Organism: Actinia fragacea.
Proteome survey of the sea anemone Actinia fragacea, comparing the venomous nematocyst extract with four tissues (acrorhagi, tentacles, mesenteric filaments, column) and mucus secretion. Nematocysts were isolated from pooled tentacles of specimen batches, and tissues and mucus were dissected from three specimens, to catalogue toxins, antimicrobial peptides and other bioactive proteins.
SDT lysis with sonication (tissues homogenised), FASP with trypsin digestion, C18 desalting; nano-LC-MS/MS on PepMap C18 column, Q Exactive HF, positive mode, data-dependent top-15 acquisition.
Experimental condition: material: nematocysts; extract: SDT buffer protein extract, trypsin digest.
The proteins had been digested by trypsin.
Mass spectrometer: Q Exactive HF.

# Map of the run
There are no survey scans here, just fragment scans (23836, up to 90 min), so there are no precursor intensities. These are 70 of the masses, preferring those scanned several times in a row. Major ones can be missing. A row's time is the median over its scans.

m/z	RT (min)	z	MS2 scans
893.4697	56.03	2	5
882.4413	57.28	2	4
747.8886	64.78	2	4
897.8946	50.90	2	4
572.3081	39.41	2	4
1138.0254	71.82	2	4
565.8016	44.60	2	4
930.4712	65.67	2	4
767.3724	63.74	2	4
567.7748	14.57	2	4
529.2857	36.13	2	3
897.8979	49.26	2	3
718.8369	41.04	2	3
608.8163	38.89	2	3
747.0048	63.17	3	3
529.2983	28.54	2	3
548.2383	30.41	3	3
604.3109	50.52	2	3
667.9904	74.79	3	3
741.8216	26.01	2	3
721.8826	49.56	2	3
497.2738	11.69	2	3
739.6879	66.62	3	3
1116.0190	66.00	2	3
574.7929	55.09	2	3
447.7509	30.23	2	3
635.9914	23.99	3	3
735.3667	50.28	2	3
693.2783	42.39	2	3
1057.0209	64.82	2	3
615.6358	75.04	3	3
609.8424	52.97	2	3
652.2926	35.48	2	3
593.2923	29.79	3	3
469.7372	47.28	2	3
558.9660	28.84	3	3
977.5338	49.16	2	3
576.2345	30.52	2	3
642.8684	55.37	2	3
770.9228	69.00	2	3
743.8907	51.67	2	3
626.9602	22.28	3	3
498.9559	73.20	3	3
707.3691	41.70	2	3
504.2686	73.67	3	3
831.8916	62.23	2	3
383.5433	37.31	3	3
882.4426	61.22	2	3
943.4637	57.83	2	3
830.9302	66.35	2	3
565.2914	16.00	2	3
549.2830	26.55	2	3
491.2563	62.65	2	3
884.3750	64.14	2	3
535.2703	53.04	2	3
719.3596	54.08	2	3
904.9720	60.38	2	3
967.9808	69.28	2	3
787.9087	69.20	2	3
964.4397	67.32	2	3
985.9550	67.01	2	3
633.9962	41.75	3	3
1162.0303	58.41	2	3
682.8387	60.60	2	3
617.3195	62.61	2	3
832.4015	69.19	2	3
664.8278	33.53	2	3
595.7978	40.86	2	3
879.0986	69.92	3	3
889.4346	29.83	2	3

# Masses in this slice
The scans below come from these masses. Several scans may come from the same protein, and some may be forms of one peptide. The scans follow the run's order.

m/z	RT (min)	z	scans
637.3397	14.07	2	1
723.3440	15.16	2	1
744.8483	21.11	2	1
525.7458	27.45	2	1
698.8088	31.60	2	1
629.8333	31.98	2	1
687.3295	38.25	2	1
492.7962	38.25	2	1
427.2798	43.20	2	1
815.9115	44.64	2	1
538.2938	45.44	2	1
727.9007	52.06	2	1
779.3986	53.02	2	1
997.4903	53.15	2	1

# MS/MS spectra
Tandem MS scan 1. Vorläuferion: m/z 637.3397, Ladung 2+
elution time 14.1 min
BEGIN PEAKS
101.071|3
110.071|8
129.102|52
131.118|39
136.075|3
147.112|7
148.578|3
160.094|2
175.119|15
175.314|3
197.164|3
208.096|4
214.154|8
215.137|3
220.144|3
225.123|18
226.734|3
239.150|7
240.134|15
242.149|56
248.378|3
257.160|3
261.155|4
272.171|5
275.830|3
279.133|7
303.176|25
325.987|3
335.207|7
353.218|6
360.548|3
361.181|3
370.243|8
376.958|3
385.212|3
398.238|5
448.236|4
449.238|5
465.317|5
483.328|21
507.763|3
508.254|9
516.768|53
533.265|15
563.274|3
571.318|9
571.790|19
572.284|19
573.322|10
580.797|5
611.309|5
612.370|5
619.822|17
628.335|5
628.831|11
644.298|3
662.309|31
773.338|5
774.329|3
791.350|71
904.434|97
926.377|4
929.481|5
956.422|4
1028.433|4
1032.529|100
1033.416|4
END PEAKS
Rank 1: not identified

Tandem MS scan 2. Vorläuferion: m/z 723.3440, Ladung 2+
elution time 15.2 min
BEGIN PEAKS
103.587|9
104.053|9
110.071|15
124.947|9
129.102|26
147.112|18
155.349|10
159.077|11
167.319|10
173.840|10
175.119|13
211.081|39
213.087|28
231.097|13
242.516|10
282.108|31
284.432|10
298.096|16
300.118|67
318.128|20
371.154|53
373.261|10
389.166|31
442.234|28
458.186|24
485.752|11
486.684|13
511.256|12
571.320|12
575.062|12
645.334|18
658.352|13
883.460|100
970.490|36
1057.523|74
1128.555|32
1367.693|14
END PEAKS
Rank 1: (ac)-STSASSPQSSHSLK
Estimated probability: 0.99
Protein: Coiled-coil domain-containing protein CG32809-like isoform X3 (LOC116302944, A0A6P8IMI1, Actinia tenebrosa)
Marked peaks:
- y1, 147.112
- y5, 571.320
- y6, 658.352
- y8, 883.460
- y8²⁺, 442.234
- y9, 970.490
- y9²⁺, 485.752
- y10, 1057.523
- y11, 1128.555
- b2, 231.097
- b3, 318.128
- b4, 389.166
- y1-H2O, 129.102
- b2-H2O, 213.087
- b3-H2O, 300.118
- b4-H2O, 371.154
- b5-H2O, 458.186
- internal-SA, 159.077
- Imm-H, 110.071

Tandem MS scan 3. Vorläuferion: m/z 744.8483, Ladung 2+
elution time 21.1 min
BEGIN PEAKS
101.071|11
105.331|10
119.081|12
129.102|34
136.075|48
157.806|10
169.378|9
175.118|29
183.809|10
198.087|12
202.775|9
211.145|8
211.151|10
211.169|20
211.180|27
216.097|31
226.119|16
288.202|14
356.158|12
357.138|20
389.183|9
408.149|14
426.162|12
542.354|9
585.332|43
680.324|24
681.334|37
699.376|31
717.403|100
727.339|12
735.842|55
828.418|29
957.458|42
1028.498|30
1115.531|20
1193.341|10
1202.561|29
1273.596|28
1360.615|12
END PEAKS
Rank 1: QSASSAEENPEAIR
Estimated probability: 0.99
Protein: Protein DDI1 homolog 2-like (LOC116305976, A0A6P8IXM7, Actinia tenebrosa)
Marked peaks:
- y1, 175.118
- y2, 288.202
- y5, 585.332
- y6, 699.376
- y7, 828.418
- y8, 957.458
- y9, 1028.498
- y10, 1115.531
- y11, 1202.561
- y12, 1273.596
- b2, 216.097
- b2-H2O, 198.087
- b4-H2O, 356.158
- b4-NH3, 357.138
- a1, 101.071
- parent-H2O²⁺, 735.842

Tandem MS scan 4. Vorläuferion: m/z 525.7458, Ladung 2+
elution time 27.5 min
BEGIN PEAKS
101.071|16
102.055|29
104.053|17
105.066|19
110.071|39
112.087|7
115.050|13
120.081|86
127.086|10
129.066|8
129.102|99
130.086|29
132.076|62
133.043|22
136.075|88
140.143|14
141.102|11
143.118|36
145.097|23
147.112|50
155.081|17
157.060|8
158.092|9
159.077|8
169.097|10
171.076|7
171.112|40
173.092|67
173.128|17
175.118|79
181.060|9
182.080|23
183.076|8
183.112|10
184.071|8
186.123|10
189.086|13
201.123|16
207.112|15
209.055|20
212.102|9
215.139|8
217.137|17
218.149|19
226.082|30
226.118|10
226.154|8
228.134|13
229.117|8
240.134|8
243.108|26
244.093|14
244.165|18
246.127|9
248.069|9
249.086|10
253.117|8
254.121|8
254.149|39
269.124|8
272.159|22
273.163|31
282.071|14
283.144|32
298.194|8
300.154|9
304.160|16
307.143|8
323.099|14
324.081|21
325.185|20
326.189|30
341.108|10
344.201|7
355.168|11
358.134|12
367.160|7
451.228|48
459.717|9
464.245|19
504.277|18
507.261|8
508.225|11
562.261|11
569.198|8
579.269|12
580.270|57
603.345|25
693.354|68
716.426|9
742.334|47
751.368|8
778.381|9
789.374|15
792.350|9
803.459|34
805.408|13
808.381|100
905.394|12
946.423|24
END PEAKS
Rank 1: NQDIEFER
Estimated probability: 0.99
Protein: Cytoplasmic aconitate hydratase (LOC116308622, A0A6P8J4I9, Actinia tenebrosa)
Marked peaks:
- y1, 175.118
- y2, 304.160
- y3, 451.228
- y4, 580.270
- y5, 693.354
- y6, 808.381
- b2, 243.108
- b3, 358.134
- y1-NH3, 158.092
- y4-H2O, 562.261
- y7-H2O²⁺, 459.717
- b2-NH3, 226.082
- b3-NH3, 341.108
- Imm-Q, 101.071
- Imm-E, 102.055
- Imm-R-NH3, 112.087
- Imm-F, 120.081

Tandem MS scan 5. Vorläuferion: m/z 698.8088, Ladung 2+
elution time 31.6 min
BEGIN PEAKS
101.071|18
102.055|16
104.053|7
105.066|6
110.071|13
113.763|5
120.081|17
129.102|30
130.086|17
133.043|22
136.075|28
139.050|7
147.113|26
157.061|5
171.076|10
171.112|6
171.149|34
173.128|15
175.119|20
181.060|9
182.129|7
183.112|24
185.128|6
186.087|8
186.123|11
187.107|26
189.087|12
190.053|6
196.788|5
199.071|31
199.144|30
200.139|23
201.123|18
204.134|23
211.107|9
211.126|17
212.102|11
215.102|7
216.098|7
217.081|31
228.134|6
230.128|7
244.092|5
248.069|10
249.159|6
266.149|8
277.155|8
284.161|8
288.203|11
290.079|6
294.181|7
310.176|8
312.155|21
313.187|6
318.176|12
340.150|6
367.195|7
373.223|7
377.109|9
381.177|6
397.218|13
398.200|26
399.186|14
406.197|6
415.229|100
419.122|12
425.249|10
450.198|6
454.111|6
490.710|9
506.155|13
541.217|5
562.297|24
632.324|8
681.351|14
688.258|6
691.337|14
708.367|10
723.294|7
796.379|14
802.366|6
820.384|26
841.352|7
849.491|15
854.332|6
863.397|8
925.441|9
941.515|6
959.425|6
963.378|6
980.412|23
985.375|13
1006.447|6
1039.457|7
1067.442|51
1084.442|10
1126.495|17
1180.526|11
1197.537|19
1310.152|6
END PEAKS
Rank 1: ESISC(cam)EEFPNGK
Estimated probability: 0.99
Protein: Uncharacterized protein LOC116308747 (LOC116308747, A0A6P8J5U4, Actinia tenebrosa)
Marked peaks:
- y1, 147.113
- y2, 204.134
- y3, 318.176
- y4, 415.229
- y5, 562.297
- y6, 691.337
- y7, 820.384
- y8, 980.412
- y8²⁺, 490.710
- y9, 1067.442
- y10, 1180.526
- b2, 217.081
- y1-H2O, 129.102
- y1-NH3, 130.086
- y2-H2O, 186.123
- y2-NH3, 187.107
- y4-H2O, 397.218
- y4-NH3, 398.200
- y7-H2O, 802.366
- y8-NH3, 963.378
- b2-H2O, 199.071
- b3-H2O, 312.155
- b4-H2O, 399.186
- b6-H2O, 688.258
- a1, 102.055
- a2, 189.087
- internal-SI-CO, 173.128
- internal-SI-H2O, 183.112
- internal-SI, 201.123
- internal-PN, 212.102
- internal-SC(cam), 248.069
- internal-C(cam)E, 290.079
- internal-SC(cam)E, 377.109
- internal-C(cam)EE, 419.122
- internal-SC(cam)EE, 506.155
- Imm-F, 120.081
- Imm-C(cam), 133.043

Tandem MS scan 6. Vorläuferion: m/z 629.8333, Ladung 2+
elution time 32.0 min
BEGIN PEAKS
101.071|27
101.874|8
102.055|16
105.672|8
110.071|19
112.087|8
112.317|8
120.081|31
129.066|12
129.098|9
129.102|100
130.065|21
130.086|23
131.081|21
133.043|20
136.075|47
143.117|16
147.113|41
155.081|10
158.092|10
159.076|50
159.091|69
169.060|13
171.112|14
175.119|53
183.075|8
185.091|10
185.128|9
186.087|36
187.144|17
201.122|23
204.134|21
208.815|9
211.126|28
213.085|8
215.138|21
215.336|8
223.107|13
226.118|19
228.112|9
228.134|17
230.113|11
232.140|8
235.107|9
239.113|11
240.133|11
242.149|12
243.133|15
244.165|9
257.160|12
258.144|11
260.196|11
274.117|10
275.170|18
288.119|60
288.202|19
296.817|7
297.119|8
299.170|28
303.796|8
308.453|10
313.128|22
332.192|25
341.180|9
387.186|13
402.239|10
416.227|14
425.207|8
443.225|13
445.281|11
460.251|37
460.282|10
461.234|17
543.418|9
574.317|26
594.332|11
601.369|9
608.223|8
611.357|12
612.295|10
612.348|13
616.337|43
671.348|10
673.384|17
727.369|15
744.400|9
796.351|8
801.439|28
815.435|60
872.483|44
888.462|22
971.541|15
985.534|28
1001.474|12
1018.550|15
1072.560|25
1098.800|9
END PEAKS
Rank 1: WSGIAQGVGQQK
Estimated probability: 0.99
Protein: Protein DDI1 homolog 2-like (LOC116305976, A0A6P8IXM7, Actinia tenebrosa)
Marked peaks:
- y1, 147.113
- y2, 275.170
- y4, 460.251
- y6, 616.337
- y7, 744.400
- y8, 815.435
- y10, 985.534
- y11, 1072.560
- b2, 274.117
- y1-H2O, 129.102
- y1-NH3, 130.086
- y2-H2O, 257.160
- y2-NH3, 258.144
- y4-NH3, 443.225
- y7-NH3, 727.369
- b3-H2O, 313.128
- internal-GIA, 242.149
- Imm-Q, 101.071
- Imm-W, 159.091

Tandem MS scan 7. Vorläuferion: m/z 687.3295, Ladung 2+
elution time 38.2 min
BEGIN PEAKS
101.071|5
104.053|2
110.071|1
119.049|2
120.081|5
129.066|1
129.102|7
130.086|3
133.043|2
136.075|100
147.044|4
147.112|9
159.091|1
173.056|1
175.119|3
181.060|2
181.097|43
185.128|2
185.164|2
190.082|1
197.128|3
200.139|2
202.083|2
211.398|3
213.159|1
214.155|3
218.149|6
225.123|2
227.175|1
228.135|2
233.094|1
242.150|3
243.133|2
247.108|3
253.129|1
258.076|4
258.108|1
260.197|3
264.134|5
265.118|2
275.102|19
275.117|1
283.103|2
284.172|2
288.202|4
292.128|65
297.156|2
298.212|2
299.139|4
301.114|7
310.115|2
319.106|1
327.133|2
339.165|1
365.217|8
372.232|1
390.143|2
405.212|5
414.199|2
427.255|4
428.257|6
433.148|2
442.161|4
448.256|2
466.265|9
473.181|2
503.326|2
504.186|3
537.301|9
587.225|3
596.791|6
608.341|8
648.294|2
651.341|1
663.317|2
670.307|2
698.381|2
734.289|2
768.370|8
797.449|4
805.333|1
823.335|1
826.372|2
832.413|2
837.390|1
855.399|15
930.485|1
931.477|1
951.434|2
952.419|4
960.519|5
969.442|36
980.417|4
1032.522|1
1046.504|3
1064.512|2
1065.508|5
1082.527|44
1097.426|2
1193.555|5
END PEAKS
Rank 1: unassigned

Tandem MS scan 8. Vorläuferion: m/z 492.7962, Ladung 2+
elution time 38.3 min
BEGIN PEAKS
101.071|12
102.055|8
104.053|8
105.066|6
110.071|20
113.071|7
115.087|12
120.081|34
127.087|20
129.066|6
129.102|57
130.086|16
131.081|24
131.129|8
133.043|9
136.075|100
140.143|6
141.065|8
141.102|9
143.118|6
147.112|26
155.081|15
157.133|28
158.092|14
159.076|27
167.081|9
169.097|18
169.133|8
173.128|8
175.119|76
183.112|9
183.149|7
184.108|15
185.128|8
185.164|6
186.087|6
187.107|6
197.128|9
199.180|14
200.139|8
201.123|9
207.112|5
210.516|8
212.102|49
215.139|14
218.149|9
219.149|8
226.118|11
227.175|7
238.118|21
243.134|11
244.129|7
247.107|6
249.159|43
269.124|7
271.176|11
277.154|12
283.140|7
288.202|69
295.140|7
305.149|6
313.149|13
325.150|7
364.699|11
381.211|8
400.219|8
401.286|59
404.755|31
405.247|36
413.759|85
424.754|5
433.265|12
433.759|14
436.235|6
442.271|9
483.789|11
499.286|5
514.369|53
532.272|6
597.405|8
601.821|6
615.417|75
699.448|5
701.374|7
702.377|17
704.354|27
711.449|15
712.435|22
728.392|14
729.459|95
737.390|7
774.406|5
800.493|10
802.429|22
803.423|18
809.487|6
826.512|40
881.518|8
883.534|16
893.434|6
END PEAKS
Rank 1: unknown

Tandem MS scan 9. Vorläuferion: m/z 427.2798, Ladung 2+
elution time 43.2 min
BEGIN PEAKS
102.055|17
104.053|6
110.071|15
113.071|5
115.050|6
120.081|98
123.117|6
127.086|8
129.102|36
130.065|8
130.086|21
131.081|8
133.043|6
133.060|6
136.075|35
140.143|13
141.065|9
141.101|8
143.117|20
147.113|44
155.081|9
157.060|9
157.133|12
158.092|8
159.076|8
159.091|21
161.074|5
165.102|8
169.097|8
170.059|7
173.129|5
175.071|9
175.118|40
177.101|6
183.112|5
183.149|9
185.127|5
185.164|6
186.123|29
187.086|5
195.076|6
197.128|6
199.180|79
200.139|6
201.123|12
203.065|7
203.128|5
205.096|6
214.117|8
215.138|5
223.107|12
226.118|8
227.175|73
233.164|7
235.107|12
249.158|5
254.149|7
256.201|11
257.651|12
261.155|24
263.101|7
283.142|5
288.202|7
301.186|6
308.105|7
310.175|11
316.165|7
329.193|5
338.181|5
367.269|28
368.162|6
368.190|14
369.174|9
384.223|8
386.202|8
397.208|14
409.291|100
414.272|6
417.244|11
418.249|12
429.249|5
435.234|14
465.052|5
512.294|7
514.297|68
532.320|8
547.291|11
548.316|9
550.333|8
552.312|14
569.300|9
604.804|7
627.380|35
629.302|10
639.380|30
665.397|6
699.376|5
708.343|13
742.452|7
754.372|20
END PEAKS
Rank 1: LLLPGVNK
Estimated probability: 0.95
Protein: DNA ligase (LOC116292411, A0A6P8HI92, Actinia tenebrosa)
Marked peaks:
- y1, 147.113
- y2, 261.155
- y4, 417.244
- y5, 514.297
- y5²⁺, 257.651
- y6, 627.380
- b2, 227.175
- y1-H2O, 129.102
- y1-NH3, 130.086
- a2, 199.180
- internal-PGV, 254.149
- internal-PGVN, 368.190

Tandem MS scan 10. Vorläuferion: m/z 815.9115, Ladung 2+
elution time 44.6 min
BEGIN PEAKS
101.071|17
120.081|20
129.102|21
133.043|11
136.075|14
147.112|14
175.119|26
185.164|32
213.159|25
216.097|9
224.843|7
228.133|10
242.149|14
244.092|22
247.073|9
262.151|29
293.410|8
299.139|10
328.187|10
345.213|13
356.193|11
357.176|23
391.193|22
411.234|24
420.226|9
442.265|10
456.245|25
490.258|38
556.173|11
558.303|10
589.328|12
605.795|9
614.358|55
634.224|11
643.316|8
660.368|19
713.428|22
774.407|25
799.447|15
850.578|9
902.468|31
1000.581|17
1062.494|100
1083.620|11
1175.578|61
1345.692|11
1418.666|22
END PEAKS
Rank 1: VLDQLC(cam)QNAVVESR
Estimated probability: 0.99
Protein: Intraflagellar transport protein 122 homolog (LOC116295685, A0A6P8HST2, Actinia tenebrosa)
Marked peaks:
- y1, 175.119
- y2, 262.151
- y3, 391.193
- y4, 490.258
- y5, 589.328
- y6, 660.368
- y7, 774.407
- y8, 902.468
- y9, 1062.494
- y10, 1175.578
- y12, 1418.666
- b2, 213.159
- b3, 328.187
- b4, 456.245
- y11-H2O²⁺, 643.316
- a2, 185.164
- internal-DQ-CO, 216.097
- internal-QL, 242.149
- internal-DQ, 244.092
- internal-LDQ, 357.176
- Imm-Q, 101.071
- Imm-C(cam), 133.043

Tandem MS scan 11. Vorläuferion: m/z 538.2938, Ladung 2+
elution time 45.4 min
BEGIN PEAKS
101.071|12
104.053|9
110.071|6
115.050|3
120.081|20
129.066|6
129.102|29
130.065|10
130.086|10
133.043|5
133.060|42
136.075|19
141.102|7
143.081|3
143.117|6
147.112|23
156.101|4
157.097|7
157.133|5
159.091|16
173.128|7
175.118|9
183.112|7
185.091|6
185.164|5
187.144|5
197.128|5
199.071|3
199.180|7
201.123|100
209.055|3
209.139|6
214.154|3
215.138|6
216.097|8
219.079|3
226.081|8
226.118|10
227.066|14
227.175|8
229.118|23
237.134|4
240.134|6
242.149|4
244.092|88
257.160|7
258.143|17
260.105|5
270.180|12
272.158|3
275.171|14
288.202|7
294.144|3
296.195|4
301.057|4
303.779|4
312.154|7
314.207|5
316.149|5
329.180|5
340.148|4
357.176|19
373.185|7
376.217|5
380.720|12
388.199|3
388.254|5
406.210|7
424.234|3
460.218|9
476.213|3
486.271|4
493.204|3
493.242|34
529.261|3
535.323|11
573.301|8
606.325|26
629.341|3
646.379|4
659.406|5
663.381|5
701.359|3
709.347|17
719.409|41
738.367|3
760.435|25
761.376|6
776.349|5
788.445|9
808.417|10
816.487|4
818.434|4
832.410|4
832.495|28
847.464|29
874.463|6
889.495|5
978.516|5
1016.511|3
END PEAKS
Rank 1: DQILLSMQK
Estimated probability: 0.99
Protein: Coiled-coil domain-containing protein CG32809-like isoform X3 (LOC116302944, A0A6P8IMI1, Actinia tenebrosa)
Marked peaks:
- y1, 147.112
- y2, 275.171
- y3, 406.210
- y4, 493.242
- y5, 606.325
- y6, 719.409
- y7, 832.495
- b2, 244.092
- b3, 357.176
- y1-H2O, 129.102
- y1-NH3, 130.086
- y2-H2O, 257.160
- y2-NH3, 258.143
- y3-H2O, 388.199
- y4-NH3, 476.213
- b2-H2O, 226.081
- b2-NH3, 227.066
- b3-NH3, 340.148
- a2, 216.097
- a3, 329.180
- internal-LLS-H2O, 296.195
- internal-LLS, 314.207
- internal-LSMQ, 460.218
- Imm-Q, 101.071
- Imm-M, 104.053

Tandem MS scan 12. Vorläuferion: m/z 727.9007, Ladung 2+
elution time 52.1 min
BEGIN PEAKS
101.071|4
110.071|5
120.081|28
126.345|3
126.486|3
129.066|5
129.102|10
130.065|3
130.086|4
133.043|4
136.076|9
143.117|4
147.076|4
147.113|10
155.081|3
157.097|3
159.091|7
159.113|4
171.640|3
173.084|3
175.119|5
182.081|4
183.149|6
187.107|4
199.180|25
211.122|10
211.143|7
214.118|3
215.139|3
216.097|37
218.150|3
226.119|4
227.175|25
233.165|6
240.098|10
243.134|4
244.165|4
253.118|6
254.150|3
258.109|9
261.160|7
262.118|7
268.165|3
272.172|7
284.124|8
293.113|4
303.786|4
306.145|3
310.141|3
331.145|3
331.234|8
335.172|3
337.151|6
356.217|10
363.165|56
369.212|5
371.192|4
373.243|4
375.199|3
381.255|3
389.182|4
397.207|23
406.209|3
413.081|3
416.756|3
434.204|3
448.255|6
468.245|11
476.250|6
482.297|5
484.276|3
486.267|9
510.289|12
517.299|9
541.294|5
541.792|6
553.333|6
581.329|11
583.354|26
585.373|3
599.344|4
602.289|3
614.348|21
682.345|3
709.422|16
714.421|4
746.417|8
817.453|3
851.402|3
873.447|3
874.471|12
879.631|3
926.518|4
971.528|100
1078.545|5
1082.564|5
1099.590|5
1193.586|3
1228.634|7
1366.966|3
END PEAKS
Rank 1: LLEQPGAYPTLPR
Estimated probability: 0.99
Protein: Coiled-coil domain-containing protein CG32809-like isoform X3 (LOC116302944, A0A6P8IMI1, Actinia tenebrosa)
Marked peaks:
- y1, 175.119
- y2, 272.172
- y5, 583.354
- y6, 746.417
- y7, 817.453
- y8, 874.471
- y9, 971.528
- y9²⁺, 486.267
- y10, 1099.590
- y11, 1228.634
- b2, 227.175
- b3, 356.217
- b4, 484.276
- b5, 581.329
- y10-NH3, 1082.564
- y10-H2O²⁺, 541.294
- a2, 199.180
- a5, 553.333
- internal-PGA, 226.119
- internal-LEQ, 371.192
- internal-PGAY, 389.182
- internal-LEQP, 468.245
- Imm-Q, 101.071
- Imm-Y, 136.076
- y10-H2O²⁺ isotope, 541.792

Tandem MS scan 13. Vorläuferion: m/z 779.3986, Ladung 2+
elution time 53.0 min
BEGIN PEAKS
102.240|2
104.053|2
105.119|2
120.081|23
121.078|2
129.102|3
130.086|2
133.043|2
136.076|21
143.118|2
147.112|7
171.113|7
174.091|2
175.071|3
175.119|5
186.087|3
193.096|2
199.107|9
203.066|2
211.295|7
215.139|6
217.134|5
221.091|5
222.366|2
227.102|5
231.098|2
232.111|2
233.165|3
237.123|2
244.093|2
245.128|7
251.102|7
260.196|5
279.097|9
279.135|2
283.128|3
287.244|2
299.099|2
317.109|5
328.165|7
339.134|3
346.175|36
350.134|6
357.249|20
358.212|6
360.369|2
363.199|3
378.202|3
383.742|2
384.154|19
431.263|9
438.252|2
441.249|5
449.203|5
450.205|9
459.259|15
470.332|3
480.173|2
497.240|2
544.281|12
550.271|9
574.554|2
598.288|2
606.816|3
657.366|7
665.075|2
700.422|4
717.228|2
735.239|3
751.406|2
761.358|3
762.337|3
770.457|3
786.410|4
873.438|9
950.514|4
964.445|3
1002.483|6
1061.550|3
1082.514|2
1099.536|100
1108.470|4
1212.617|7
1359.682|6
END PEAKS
Rank 1: TPFLPESELPSNAR
Estimated probability: 0.99
Protein: Protein DDI1 homolog 2-like (LOC116305976, A0A6P8IXM7, Actinia tenebrosa)
Marked peaks:
- y1, 175.119
- y5, 544.281
- y6, 657.366
- y7, 786.410
- y8, 873.438
- y9, 1002.483
- y10, 1099.536
- y10²⁺, 550.271
- y11, 1212.617
- y11²⁺, 606.816
- y12, 1359.682
- b2, 199.107
- b3, 346.175
- b4, 459.259
- y10-NH3, 1082.514
- b3-H2O, 328.165
- b4-H2O, 441.249
- a2, 171.113
- a4, 431.263
- internal-NA, 186.087
- internal-PF-CO, 217.134
- internal-PE, 227.102
- internal-PF, 245.128
- internal-PFL, 358.212
- Imm-F, 120.081

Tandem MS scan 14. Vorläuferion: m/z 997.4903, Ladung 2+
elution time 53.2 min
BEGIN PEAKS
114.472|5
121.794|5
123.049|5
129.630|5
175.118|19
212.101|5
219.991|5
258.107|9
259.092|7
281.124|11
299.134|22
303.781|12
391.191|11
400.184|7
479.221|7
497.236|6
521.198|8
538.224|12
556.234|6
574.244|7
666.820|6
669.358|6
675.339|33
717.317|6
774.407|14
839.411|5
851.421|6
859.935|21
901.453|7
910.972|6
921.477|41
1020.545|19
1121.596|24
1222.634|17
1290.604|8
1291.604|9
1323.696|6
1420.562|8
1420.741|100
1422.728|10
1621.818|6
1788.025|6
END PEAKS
Rank 1: SSTPSNPTTTVFVGNITDR
Estimated probability: 0.90
Protein: RNA-binding protein 25-like isoform X1 (LOC116300854, A0A6P8IG14, Actinia tenebrosa)
Marked peaks:
- y1, 175.118
- y3, 391.191
- y6, 675.339
- y7, 774.407
- y8, 921.477
- y9, 1020.545
- y10, 1121.596
- y11, 1222.634
- y12, 1323.696
- y13, 1420.741
- y15, 1621.818
- y16²⁺, 859.935
- b6, 574.244
- y16-NH3²⁺, 851.421
- y17-H2O²⁺, 901.453
- b3-H2O, 258.107
- b6-H2O, 556.234
- internal-NP, 212.101
- internal-PSN-H2O, 281.124
- internal-PSN, 299.134
- internal-TPSN, 400.184
- internal-PSNPT, 497.236

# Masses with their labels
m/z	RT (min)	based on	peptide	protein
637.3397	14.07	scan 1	unknown	-
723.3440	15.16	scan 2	(ac)-STSASSPQSSHSLK	Coiled-coil domain-containing protein CG32809-like isoform X3 (A0A6P8IMI1)
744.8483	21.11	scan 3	QSASSAEENPEAIR	Protein DDI1 homolog 2-like (A0A6P8IXM7)
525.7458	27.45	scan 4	NQDIEFER	Cytoplasmic aconitate hydratase (A0A6P8J4I9)
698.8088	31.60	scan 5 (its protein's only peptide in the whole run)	ESISC(cam)EEFPNGK	Uncharacterized protein LOC116308747 (A0A6P8J5U4) (rests on one peptide)
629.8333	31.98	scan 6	WSGIAQGVGQQK	Protein DDI1 homolog 2-like (A0A6P8IXM7)
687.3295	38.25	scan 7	unknown	-
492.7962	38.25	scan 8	unknown	-
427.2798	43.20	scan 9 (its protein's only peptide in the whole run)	LLLPGVNK	DNA ligase (A0A6P8HI92) (rests on one peptide)
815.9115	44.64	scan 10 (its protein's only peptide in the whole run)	VLDQLC(cam)QNAVVESR	Intraflagellar transport protein 122 homolog (A0A6P8HST2) (rests on one peptide)
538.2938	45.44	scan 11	DQILLSMQK	Coiled-coil domain-containing protein CG32809-like isoform X3 (A0A6P8IMI1)
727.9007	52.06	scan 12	LLEQPGAYPTLPR	Coiled-coil domain-containing protein CG32809-like isoform X3 (A0A6P8IMI1)
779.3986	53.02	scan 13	TPFLPESELPSNAR	Protein DDI1 homolog 2-like (A0A6P8IXM7)
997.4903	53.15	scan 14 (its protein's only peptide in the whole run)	SSTPSNPTTTVFVGNITDR	RNA-binding protein 25-like isoform X1 (A0A6P8IG14) (rests on one peptide)

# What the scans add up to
- Scans 2, 11 and 12: 3 peptides of Coiled-coil domain-containing protein CG32809-like isoform X3 (LOC116302944, A0A6P8IMI1, Actinia tenebrosa). These scans cover residues 2-15, 150-162 and 597-605 of its 800 residues.
- Scans 3, 6 and 13: 3 peptides of Protein DDI1 homolog 2-like (LOC116305976, A0A6P8IXM7, Actinia tenebrosa). These scans cover residues 114-127, 264-275 and 336-349 of its 380 residues.